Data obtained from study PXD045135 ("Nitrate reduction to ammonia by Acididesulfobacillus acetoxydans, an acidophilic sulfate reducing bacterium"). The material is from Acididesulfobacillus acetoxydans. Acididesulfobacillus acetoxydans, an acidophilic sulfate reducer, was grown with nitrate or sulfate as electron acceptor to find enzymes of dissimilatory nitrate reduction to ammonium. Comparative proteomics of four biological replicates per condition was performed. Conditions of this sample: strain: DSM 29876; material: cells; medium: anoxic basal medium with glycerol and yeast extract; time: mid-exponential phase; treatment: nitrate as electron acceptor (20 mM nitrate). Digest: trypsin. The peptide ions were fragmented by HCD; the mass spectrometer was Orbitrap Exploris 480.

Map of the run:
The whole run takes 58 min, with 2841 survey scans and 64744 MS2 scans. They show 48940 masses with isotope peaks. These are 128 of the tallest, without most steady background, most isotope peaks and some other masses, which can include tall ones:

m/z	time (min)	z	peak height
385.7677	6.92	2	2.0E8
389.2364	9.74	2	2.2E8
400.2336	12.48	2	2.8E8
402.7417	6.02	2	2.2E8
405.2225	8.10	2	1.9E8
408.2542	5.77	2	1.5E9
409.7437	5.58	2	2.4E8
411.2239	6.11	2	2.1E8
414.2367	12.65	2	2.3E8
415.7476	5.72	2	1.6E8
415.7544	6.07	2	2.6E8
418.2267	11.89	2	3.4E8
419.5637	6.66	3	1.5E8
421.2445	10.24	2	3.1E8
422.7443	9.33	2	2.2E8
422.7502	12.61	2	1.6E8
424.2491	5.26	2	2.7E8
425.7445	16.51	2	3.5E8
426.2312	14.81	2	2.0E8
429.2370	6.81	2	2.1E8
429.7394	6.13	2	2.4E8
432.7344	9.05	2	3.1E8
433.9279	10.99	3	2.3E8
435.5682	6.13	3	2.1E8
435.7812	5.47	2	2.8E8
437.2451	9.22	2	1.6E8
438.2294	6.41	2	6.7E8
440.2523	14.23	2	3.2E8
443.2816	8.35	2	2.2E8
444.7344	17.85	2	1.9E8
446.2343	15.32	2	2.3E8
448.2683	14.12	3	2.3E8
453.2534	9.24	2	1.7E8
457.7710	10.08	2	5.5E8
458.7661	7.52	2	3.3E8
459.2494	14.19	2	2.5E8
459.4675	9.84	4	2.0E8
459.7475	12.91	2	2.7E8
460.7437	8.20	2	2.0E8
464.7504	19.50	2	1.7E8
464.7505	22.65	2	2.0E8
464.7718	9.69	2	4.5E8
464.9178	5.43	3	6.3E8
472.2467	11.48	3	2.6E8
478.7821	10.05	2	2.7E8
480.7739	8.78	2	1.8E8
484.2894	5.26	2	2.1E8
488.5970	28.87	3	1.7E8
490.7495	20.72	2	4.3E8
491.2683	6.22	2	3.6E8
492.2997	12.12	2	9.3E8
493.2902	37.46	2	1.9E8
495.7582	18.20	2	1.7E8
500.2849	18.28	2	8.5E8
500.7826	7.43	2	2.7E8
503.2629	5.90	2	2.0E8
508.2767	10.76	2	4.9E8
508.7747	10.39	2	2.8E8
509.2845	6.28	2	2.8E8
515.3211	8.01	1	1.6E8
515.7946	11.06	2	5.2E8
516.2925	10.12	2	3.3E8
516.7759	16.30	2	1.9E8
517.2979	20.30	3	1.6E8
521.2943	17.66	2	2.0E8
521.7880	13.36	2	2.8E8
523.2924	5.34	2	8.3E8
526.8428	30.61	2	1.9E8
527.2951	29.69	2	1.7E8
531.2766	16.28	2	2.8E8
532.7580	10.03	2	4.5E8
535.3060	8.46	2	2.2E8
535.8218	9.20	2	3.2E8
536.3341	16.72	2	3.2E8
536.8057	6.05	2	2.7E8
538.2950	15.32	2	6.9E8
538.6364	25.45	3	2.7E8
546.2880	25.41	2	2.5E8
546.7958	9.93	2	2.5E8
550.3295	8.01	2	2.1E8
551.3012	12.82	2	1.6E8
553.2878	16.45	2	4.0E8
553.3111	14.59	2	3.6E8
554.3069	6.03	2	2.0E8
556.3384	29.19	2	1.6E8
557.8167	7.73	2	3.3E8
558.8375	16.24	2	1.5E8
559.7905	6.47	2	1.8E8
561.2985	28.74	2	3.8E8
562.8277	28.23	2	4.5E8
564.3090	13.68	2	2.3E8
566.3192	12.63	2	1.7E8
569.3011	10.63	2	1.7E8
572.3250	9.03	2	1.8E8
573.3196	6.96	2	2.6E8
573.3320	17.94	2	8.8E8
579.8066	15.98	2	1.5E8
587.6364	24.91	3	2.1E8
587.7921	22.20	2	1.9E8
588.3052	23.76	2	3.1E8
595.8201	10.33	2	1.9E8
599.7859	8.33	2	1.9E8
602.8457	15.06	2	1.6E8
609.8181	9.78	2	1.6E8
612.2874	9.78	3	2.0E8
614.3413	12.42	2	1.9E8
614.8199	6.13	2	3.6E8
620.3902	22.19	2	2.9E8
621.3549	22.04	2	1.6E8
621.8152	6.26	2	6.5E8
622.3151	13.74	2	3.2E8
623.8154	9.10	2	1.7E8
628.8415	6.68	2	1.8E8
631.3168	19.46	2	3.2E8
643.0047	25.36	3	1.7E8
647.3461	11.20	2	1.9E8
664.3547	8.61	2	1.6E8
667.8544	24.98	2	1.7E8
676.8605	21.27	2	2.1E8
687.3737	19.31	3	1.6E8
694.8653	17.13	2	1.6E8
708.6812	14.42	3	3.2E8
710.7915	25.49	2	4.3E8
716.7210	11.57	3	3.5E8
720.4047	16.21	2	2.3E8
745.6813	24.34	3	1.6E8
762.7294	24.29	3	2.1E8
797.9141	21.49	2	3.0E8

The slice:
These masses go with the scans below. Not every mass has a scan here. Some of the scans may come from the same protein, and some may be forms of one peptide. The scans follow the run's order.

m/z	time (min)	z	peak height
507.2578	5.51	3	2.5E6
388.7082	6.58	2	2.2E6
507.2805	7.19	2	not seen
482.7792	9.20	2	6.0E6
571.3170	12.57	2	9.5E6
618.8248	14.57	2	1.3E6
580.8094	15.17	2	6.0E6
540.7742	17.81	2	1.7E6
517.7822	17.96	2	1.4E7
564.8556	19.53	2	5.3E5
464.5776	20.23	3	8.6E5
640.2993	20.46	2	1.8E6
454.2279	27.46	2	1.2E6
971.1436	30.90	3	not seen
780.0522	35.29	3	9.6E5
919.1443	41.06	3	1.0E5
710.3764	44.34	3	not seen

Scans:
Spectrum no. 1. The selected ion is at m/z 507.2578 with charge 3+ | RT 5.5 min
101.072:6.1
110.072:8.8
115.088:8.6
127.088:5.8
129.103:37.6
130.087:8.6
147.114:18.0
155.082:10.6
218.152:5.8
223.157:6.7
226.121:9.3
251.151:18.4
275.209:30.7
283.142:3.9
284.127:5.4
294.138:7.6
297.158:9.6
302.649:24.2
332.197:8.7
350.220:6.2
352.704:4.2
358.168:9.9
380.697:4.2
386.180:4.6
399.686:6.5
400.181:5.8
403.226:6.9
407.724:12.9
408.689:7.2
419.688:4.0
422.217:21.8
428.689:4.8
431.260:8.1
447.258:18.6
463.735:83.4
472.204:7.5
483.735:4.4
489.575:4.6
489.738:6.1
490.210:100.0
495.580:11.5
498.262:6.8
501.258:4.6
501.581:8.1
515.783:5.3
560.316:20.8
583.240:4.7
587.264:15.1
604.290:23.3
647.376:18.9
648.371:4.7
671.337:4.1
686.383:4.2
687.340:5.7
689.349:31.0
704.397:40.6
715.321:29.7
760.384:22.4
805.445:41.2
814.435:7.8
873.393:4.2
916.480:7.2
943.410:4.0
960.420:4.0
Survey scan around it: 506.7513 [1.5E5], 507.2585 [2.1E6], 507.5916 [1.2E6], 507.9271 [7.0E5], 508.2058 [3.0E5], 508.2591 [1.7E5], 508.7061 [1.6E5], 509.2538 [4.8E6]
Plausible peptides:
#1 MRSDPQTGSLGDKK | 0.99
Source protein: Major facilitator super MFS 1 (DEACI_1550, A0A8S0XXB1)
Annotation: imm. Q 101.072, y(1)-H2O 129.103, y(1)-NH3 130.087, y(1) 147.114, internal-PQ 226.121, y(2) 275.209, b(5)++ 294.138, y(7)++ 352.704, b(6)++ 358.168, b(7)-H2O++ 399.686, y(8)++ 403.226, b(7)++ 408.689, b(8)-NH3++ 428.689, y(4) 447.258, b(4)-H2O 472.204, b(4) 490.210, parent-H2O+++ 501.258, parent-NH3+++ 501.581, y(10)++ 515.783, b(5) 587.264, y(6) 647.376, y(7)-H2O 686.383, y(7) 704.397, b(6) 715.321, parent++ 760.384, y(8) 805.445, b(8) 873.393, y(9)-NH3 916.480, b(9) 960.420

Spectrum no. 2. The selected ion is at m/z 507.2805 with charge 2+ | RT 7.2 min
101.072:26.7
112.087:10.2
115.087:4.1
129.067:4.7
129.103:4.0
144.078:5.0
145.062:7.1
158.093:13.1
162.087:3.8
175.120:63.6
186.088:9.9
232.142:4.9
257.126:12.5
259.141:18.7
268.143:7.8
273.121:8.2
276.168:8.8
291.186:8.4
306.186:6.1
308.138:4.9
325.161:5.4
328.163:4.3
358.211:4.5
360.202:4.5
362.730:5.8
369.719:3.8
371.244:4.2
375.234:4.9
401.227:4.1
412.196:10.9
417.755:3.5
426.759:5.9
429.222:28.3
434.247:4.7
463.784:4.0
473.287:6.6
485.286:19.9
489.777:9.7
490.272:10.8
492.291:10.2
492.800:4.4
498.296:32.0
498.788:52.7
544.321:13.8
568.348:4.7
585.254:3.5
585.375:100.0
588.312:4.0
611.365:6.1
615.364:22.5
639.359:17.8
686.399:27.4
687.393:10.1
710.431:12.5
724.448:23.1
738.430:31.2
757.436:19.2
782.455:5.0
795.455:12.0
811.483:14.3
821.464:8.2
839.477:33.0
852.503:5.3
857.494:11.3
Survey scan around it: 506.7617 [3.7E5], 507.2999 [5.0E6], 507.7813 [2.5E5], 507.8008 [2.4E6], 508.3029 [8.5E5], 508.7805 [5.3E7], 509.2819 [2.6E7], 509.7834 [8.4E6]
Plausible peptides:
#1 AGQAAAAIQGR | 0.99
Source protein: ATPase associated with various cellular activities AAA 3 (DEACI_1641, A0A8S0W2T7)
Annotation: a(2) 101.072, imm. R-NH3 112.087, b(2) 129.067, y(1)-NH3 158.093, y(1) 175.120, y(2) 232.142, b(3) 257.126, b(4) 328.163, y(3) 360.202, y(4) 473.287, y(5) 544.321, y(6) 615.364, y(7) 686.399, y(8) 757.436

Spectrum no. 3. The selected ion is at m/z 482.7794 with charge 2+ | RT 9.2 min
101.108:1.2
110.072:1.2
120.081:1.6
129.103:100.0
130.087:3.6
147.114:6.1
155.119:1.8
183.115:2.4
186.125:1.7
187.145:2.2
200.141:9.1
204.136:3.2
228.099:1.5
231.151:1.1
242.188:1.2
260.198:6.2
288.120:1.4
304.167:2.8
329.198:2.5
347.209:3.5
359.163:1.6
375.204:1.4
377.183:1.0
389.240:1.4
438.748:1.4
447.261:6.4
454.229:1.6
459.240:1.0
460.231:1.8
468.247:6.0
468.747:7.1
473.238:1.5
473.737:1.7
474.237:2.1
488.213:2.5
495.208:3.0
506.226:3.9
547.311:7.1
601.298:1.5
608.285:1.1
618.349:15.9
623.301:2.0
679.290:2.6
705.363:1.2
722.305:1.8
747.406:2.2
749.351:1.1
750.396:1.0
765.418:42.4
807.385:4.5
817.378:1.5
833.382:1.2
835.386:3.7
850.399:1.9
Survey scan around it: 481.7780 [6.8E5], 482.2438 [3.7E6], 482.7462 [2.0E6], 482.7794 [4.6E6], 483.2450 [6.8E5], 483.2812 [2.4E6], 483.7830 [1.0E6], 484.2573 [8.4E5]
Plausible peptides:
#1 AKFAGTEIK | 0.99
Source protein: D-3-phosphoglycerate dehydrogenase (DEACI_0272, A0A8S0XAA9)
Annotation: imm. K 101.108, imm. F 120.081, y(1)-H2O 129.103, y(1)-NH3 130.087, y(1) 147.114, b(2)-NH3 183.115, b(2) 200.141, y(2)-H2O 242.188, y(2) 260.198, internal-GTE 288.120, b(3)-H2O 329.198, b(3) 347.209, internal-FAGT 377.183, y(3) 389.240, y(8)-NH3++ 438.748, y(8)++ 447.261, y(5) 547.311, y(6) 618.349, b(7) 705.363, y(7)-H2O 747.406, y(7) 765.418

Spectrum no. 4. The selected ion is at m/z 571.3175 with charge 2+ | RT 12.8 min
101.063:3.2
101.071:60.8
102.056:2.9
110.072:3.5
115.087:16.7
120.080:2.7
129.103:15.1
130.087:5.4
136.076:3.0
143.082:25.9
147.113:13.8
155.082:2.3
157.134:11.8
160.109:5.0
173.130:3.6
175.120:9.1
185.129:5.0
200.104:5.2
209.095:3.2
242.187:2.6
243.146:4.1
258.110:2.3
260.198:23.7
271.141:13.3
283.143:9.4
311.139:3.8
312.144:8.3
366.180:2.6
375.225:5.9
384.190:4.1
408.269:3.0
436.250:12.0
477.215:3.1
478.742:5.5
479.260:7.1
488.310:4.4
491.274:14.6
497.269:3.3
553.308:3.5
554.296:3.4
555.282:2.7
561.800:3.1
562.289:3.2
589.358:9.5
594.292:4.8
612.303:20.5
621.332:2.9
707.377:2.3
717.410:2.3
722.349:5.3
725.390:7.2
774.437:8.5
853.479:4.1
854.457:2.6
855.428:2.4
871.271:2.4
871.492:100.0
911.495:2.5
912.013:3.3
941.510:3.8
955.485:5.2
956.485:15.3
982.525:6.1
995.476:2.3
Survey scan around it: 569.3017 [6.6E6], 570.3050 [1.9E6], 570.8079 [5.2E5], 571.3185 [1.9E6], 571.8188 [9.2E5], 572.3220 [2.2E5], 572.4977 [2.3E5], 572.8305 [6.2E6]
Plausible peptides:
#1 AAQPGQTIDIK | 0.99
Source protein: Parallel beta-helix repeat (Two copies) (DEACI_0713, A0A8S0WLL6)
Annotation: imm. Q 101.071, a(2) 115.087, y(1)-H2O 129.103, y(1)-NH3 130.087, b(2) 143.082, y(1) 147.113, internal-PG 155.082, internal-AQ 200.104, y(2)-H2O 242.187, a(3) 243.146, y(2) 260.198, b(3) 271.141, internal-QPG 283.143, y(3) 375.225, internal-PGQT 384.190, y(8)++ 436.250, y(4) 488.310, y(9)-H2O++ 491.274, y(5) 589.358, internal-PGQTID 612.303, y(6) 717.410, y(7) 774.437, y(8)-H2O 853.479, y(8)-NH3 854.457, y(8) 871.492, y(9)-NH3 982.525

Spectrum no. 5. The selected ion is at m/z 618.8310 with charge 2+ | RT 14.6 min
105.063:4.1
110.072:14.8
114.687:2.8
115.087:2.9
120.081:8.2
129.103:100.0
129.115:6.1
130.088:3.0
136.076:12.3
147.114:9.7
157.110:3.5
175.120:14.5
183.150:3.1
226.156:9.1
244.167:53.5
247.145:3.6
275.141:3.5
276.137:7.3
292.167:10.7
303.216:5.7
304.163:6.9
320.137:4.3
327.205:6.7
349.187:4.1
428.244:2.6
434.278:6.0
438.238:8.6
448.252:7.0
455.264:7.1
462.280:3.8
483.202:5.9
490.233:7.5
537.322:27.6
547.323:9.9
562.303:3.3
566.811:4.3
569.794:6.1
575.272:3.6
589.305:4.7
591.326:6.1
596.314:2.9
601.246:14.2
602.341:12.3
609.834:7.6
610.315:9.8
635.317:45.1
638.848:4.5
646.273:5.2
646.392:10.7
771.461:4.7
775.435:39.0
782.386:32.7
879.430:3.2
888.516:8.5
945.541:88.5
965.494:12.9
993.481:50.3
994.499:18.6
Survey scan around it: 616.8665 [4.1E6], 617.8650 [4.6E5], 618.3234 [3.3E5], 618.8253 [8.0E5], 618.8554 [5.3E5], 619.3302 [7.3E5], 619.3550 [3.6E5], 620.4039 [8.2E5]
Plausible peptides:
#1 RYVTDFPNPK | 0.90
Source protein: D-3-phosphoglycerate dehydrogenase (DEACI_0272, A0A8S0XAA9)
Annotation: imm. F 120.081, y(1)-H2O 129.103, a(1) 129.115, y(1)-NH3 130.088, imm. Y 136.076, y(1) 147.114, y(2)-H2O 226.156, y(2) 244.167, y(4)-NH3 438.238, y(4) 455.264, parent-NH3++ 610.315, b(5) 635.317, b(6) 782.386, a(8) 965.494, b(8) 993.481
Likely also present: YKGIEVVTATR/2 at m/z 618.85, with y(1) 175.120, b(2) 292.167, b(3) 349.187, y(4) 448.252, y(5) 547.323, y(6) 646.392, y(7) 775.435, y(8) 888.516, y(9) 945.541

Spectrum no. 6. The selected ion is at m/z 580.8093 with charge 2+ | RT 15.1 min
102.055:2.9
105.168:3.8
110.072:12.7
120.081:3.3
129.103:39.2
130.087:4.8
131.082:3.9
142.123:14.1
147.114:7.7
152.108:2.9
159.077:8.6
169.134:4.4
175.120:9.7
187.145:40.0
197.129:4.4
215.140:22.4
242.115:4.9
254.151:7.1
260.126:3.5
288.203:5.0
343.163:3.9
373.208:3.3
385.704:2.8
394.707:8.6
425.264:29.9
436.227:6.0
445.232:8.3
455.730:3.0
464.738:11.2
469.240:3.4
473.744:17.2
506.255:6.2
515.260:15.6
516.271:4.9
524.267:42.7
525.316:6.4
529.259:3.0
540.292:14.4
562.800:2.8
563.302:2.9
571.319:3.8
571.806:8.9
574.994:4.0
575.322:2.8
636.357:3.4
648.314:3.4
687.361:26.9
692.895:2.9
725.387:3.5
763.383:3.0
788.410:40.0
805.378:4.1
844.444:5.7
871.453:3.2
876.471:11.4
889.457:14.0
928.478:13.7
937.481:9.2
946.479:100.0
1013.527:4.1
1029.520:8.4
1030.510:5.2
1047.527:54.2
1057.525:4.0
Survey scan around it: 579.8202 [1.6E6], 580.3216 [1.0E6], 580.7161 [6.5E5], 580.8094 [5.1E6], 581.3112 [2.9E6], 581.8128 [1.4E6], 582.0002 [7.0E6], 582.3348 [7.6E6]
Plausible peptides:
#1 ITGTTFDHLR | 0.99
Source protein: Parallel beta-helix repeat (Two copies) (DEACI_0713, A0A8S0WLL6)
Annotation: imm. H 110.072, imm. F 120.081, internal-TG-CO 131.082, internal-TG 159.077, y(1) 175.120, a(2) 187.145, b(2)-H2O 197.129, b(2) 215.140, internal-TGT-H2O 242.115, b(3)-H2O 254.151, internal-TGT 260.126, y(2) 288.203, b(4) 373.208, y(6)-H2O++ 385.704, y(6)++ 394.707, y(3) 425.264, y(7)-H2O++ 436.227, y(7)++ 445.232, y(8)-H2O++ 464.738, y(8)++ 473.744, y(9)-H2O++ 515.260, y(9)++ 524.267, y(4) 540.292, parent-H2O++ 571.806, y(5) 687.361, y(6) 788.410, y(7)-H2O 871.453, y(7) 889.457, y(8) 946.479, y(9)-H2O 1029.520, y(9) 1047.527

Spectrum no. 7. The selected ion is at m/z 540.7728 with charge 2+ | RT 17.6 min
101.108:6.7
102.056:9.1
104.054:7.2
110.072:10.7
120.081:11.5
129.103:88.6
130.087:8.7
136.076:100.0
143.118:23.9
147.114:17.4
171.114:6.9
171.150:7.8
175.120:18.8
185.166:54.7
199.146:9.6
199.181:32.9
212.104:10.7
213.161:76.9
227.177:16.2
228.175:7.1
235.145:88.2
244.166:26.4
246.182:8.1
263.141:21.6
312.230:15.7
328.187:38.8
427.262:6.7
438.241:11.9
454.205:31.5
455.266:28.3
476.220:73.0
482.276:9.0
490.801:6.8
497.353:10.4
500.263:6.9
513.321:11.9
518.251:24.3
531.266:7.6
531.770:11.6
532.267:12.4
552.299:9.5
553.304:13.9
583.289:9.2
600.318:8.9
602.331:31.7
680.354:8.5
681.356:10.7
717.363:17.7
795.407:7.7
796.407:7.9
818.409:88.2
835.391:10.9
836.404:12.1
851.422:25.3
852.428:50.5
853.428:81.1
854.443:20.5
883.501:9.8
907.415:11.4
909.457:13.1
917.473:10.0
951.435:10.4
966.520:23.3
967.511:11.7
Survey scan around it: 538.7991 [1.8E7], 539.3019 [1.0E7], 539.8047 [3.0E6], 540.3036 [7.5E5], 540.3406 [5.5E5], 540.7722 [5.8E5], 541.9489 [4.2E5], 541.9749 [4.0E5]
Relative to scan 5, the neutral mass is about 156.12 Da lighter. Recurring here: scan 5's y(1), y(2) and y(4).
Plausible peptides:
#1 YVTDFPNPK | 0.99
Source protein: D-3-phosphoglycerate dehydrogenase (DEACI_0272, A0A8S0XAA9)
Annotation: imm. K 101.108, imm. F 120.081, y(1)-H2O 129.103, y(1)-NH3 130.087, imm. Y 136.076, y(1) 147.114, a(2) 235.145, y(2) 244.166, b(2) 263.141, y(4)-NH3 438.241, y(4) 455.266, parent-H2O++ 531.770, parent-NH3++ 532.267, y(5) 602.331, y(6) 717.363, y(7) 818.409, y(8) 917.473

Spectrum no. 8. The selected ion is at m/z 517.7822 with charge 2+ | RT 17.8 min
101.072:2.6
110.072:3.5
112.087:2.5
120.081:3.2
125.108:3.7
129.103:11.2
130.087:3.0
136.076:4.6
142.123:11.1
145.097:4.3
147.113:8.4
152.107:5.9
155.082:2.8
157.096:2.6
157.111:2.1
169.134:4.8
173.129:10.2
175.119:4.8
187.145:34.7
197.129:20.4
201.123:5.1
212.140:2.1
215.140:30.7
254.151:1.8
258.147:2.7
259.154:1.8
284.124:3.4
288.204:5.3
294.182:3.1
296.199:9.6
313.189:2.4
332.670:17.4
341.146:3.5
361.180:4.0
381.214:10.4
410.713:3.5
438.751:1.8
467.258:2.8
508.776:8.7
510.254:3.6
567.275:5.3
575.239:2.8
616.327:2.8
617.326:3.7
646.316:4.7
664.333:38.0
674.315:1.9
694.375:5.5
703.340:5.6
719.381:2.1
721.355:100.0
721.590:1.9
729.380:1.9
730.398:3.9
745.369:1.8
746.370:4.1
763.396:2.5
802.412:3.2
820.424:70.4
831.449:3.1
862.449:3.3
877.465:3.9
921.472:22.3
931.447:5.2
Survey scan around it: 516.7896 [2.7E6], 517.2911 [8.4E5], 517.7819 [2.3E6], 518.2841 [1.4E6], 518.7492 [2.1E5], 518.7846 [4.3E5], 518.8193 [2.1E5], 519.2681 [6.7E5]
Plausible peptides:
#1 LTVGPGESFK | 0.99
Source protein: Parallel beta-helix repeat (Two copies) (DEACI_0713, A0A8S0WLL6)
Annotation: imm. F 120.081, y(1)-H2O 129.103, y(1)-NH3 130.087, y(1) 147.113, internal-GP 155.082, internal-VG 157.096, internal-TV-CO 173.129, a(2) 187.145, b(2)-H2O 197.129, internal-TV 201.123, b(2) 215.140, internal-VGP 254.151, internal-TVG 258.147, internal-PGE 284.124, y(2) 294.182, b(3)-H2O 296.199, y(6)++ 332.670, internal-GPGE 341.146, y(7)++ 361.180, y(3) 381.214, y(8)++ 410.713, parent-H2O++ 508.776, y(4) 510.254, y(5) 567.275, y(6)-H2O 646.316, y(6) 664.333, y(7)-H2O 703.340, y(7) 721.355, y(8)-H2O 802.412, y(8) 820.424, y(9) 921.472

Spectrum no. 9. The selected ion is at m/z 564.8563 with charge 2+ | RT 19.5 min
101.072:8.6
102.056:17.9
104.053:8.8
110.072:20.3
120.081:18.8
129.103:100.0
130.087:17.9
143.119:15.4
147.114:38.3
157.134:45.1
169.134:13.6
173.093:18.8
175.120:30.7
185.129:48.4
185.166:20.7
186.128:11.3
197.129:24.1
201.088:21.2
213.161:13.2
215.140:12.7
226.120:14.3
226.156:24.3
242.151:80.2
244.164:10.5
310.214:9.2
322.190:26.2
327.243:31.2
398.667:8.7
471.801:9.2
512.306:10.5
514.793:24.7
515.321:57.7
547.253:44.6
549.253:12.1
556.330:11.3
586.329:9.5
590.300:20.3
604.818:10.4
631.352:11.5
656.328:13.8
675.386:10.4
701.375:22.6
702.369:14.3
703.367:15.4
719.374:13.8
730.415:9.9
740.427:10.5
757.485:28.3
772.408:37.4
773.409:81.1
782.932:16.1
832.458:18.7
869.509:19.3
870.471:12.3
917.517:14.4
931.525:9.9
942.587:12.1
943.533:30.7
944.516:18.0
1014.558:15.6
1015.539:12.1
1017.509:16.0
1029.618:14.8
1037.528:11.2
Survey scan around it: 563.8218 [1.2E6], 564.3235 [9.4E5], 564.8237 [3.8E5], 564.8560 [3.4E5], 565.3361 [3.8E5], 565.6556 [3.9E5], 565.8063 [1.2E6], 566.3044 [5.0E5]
Plausible peptides:
#1 VSGKDVLVALK | 0.99
Source protein: HicA mRNA interferase family (DEACI_1981, A0A8S0XYQ7)
Annotation: y(1)-H2O 129.103, y(1)-NH3 130.087, y(1) 147.114, b(3)-H2O 226.120, y(9)++ 471.801, y(10)++ 515.321, parent-NH3++ 556.330, b(6) 586.329, y(7) 757.485, b(9) 869.509, y(9) 942.587, y(10) 1029.618

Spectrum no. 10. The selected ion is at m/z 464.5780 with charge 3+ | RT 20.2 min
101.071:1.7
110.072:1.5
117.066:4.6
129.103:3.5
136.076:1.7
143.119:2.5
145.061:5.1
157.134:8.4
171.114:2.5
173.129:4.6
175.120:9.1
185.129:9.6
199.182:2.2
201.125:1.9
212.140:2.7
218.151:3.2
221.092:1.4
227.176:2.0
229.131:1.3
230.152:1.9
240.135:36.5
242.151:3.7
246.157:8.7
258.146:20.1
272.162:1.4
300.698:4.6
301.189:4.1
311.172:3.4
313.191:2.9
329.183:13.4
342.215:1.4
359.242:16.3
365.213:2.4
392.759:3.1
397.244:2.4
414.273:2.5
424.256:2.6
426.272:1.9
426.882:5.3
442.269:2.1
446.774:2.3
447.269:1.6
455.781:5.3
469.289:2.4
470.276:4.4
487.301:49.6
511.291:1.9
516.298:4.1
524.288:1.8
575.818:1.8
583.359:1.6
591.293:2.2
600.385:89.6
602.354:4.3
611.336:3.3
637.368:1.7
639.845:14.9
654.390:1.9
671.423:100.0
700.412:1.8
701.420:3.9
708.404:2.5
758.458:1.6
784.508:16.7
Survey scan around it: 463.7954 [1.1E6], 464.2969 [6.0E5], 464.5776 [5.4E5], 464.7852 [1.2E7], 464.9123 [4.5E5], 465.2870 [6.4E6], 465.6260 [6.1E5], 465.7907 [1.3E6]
Plausible peptides:
#1 LPGIQDDHPLMR | 0.60
Source protein: Parallel beta-helix repeat (Two copies) (DEACI_0713, A0A8S0WLL6), if the peptide is right
Annotation: imm. Q 101.071, imm. H 110.072, y(1) 175.120, y(11)+++ 426.882, y(4) 516.298, y(10)++ 591.293
Likely also present: GSLALQIAR/2 at m/z 464.79, with b(2) 145.061, y(2) 246.157, b(3) 258.146, b(4) 329.183, y(3) 359.242, b(5) 442.269, y(4) 487.301, y(5) 600.385, y(6) 671.423, y(7) 784.508

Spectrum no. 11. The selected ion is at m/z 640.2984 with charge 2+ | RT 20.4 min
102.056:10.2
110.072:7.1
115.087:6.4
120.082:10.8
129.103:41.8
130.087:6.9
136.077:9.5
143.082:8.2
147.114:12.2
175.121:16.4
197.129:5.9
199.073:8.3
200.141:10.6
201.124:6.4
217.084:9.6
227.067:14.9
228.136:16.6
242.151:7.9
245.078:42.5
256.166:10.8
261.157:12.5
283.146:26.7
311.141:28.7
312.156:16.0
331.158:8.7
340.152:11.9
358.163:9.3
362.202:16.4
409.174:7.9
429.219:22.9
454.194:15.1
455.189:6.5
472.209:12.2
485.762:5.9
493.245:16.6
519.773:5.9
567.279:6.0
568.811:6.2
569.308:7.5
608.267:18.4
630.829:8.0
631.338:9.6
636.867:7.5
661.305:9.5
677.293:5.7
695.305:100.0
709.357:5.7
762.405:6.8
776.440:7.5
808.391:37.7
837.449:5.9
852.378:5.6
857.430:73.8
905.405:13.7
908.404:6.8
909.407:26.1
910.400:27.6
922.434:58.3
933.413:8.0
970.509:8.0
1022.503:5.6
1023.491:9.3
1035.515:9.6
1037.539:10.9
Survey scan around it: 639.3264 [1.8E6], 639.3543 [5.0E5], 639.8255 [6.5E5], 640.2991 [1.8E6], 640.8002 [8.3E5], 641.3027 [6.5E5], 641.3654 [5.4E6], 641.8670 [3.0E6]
Plausible peptides:
#1 EDINISDMTNK | 0.99
Source protein: D-3-phosphoglycerate dehydrogenase (DEACI_0272, A0A8S0XAA9)
Annotation: a(1) 102.056, y(1)-H2O 129.103, y(1)-NH3 130.087, y(1) 147.114, internal-IN-CO 200.141, internal-IS 201.124, a(2) 217.084, b(2)-H2O 227.067, internal-IN 228.136, b(2) 245.078, y(2) 261.157, b(3)-H2O 340.152, b(3) 358.163, y(3) 362.202, b(4)-H2O 454.194, b(4) 472.209, y(4) 493.245, b(5)-H2O 567.279, y(5) 608.267, y(6)-H2O 677.293, y(6) 695.305, y(7) 808.391, y(8)-NH3 905.405, y(8) 922.434, y(9) 1035.515

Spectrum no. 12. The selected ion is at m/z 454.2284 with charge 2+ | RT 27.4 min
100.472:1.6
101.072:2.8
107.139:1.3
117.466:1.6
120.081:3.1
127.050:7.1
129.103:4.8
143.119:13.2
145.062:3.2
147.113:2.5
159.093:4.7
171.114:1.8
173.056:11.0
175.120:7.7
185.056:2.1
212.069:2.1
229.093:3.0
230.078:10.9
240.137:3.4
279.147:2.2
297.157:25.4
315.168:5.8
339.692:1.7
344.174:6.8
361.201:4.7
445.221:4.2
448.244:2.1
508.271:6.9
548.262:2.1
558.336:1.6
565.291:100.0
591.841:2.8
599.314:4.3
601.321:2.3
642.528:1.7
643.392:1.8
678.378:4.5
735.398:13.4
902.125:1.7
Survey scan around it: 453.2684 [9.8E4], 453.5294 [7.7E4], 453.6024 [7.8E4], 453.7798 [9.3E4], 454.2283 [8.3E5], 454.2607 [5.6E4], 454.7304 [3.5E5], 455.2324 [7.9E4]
Plausible peptides:
#1 GDGIGFWR | 0.99
Source protein: Parallel beta-helix repeat (Two copies) (DEACI_0713, A0A8S0WLL6)
Annotation: imm. F 120.081, internal-GI-CO 143.119, a(2) 145.062, imm. W 159.093, internal-GI 171.114, b(2) 173.056, y(1) 175.120, b(3)-H2O 212.069, b(3) 230.078, y(5)++ 339.692, y(2)-NH3 344.174, y(2) 361.201, parent-H2O++ 445.221, y(3) 508.271, y(4)-NH3 548.262, y(4) 565.291, y(5) 678.378, y(6) 735.398

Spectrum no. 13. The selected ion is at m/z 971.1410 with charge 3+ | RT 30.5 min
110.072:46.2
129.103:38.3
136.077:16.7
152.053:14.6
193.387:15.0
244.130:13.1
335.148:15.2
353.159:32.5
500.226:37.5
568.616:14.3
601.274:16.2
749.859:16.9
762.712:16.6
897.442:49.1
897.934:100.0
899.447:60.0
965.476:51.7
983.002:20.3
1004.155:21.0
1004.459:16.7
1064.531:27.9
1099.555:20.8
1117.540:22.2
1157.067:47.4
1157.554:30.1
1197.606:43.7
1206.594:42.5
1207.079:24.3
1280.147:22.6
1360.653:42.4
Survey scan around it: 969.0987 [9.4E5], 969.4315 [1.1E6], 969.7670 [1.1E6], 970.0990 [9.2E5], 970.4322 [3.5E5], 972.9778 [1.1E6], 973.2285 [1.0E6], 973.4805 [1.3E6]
Plausible peptides: no confident match

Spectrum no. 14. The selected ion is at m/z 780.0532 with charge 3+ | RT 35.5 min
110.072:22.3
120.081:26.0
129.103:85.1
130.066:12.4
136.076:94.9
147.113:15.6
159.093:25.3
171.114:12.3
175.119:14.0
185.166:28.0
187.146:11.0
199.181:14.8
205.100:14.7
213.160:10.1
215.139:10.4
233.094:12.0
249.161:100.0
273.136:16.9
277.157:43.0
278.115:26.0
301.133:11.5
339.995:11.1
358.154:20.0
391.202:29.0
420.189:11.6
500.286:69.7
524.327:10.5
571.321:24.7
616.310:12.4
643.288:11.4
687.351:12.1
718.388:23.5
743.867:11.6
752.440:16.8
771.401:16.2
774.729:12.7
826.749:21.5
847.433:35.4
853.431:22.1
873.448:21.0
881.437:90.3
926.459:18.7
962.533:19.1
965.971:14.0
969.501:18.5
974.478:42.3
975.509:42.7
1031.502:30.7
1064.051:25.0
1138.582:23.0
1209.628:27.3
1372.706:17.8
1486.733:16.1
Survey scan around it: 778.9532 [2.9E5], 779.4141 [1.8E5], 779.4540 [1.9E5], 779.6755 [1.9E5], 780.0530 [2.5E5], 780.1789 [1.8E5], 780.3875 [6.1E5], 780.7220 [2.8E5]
Plausible peptides:
#1 IYNWGFANYAYKEFAPAGQK | 0.99
Source protein: serine-type D-Ala-D-Ala carboxypeptidase (DEACI_2545, A0A8S0XY66)
Annotation: imm. F 120.081, y(1)-H2O 129.103, imm. Y 136.076, y(1) 147.113, imm. W 159.093, a(2) 249.161, internal-NW-CO 273.136, b(2) 277.157, internal-YN 278.115, internal-NW 301.133, internal-NWG 358.154, b(3) 391.202, internal-ANYA 420.189, y(5) 500.286, y(6) 571.321, y(7) 718.388, y(13)++ 743.867, y(8) 847.433, y(16)++ 881.437, y(17)-NH3++ 965.971, y(17)++ 974.478, y(9) 975.509, y(18)++ 1031.502, y(10) 1138.582, y(11) 1209.628, y(12) 1372.706, y(13) 1486.733

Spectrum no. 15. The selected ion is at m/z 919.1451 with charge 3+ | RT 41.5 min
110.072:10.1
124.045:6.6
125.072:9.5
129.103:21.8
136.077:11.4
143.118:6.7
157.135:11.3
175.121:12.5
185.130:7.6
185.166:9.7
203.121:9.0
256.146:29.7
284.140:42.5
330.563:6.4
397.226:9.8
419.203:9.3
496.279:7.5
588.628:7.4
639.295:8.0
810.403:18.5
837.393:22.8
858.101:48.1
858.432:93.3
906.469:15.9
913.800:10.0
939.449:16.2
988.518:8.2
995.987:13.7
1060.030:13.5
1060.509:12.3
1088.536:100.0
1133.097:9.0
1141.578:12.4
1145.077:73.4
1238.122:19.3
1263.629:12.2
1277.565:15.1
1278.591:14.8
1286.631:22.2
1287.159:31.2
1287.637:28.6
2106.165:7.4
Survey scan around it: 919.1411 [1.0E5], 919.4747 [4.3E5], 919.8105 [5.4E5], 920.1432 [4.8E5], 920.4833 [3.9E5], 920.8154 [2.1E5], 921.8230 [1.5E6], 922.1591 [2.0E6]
Plausible peptides: no reliable match

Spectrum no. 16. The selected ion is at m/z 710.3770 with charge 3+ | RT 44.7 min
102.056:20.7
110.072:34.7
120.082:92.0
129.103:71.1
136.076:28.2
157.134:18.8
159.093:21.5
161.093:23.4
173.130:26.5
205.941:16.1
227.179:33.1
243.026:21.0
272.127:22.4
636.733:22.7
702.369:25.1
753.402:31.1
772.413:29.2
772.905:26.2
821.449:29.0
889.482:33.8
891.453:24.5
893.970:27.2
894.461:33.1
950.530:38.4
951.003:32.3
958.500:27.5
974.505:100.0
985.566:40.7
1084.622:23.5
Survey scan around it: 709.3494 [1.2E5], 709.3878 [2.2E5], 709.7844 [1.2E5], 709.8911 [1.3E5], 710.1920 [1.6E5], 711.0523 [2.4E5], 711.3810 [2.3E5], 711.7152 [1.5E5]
Plausible peptides: none found

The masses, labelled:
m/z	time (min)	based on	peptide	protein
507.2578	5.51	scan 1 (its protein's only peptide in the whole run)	MRSDPQTGSLGDKK	Major facilitator super MFS 1 (A0A8S0XXB1) (rests on one peptide)
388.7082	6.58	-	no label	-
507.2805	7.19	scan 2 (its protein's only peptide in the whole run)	AGQAAAAIQGR	ATPase associated with various cellular activities AAA 3 (A0A8S0W2T7) (rests on one peptide)
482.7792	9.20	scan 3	AKFAGTEIK	D-3-phosphoglycerate dehydrogenase (A0A8S0XAA9)
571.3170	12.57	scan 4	AAQPGQTIDIK	Parallel beta-helix repeat (Two copies) (A0A8S0WLL6)
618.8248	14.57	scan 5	RYVTDFPNPK	D-3-phosphoglycerate dehydrogenase (A0A8S0XAA9)
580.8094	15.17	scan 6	ITGTTFDHLR	Parallel beta-helix repeat (Two copies) (A0A8S0WLL6)
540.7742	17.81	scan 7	YVTDFPNPK	D-3-phosphoglycerate dehydrogenase (A0A8S0XAA9)
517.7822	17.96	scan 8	LTVGPGESFK	Parallel beta-helix repeat (Two copies) (A0A8S0WLL6)
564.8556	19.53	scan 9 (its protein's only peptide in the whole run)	VSGKDVLVALK	HicA mRNA interferase family (A0A8S0XYQ7) (rests on one peptide)
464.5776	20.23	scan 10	LPGIQDDHPLMR (uncertain)	Parallel beta-helix repeat (Two copies) (A0A8S0WLL6), if the peptide is right
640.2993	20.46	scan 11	EDINISDMTNK	D-3-phosphoglycerate dehydrogenase (A0A8S0XAA9)
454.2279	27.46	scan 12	GDGIGFWR	Parallel beta-helix repeat (Two copies) (A0A8S0WLL6)
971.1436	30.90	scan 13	no label	-
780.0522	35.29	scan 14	IYNWGFANYAYKEFAPAGQK	serine-type D-Ala-D-Ala carboxypeptidase (A0A8S0XY66)
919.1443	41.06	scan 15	no label	-
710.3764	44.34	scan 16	no label	-

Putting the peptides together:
- Scans 3, 5, 7 and 11: 4 peptides of D-3-phosphoglycerate dehydrogenase (DEACI_0272, A0A8S0XAA9). These scans cover residues 126-134, 249-258 and 340-350 of its 387 residues.
- Scans 4, 6, 8 and 12: 4 peptides of Parallel beta-helix repeat (Two copies) (DEACI_0713, A0A8S0WLL6). These scans cover residues 35-44, 52-62, 173-180 and 208-217 of its 477 residues. Scan 10 may belong here too.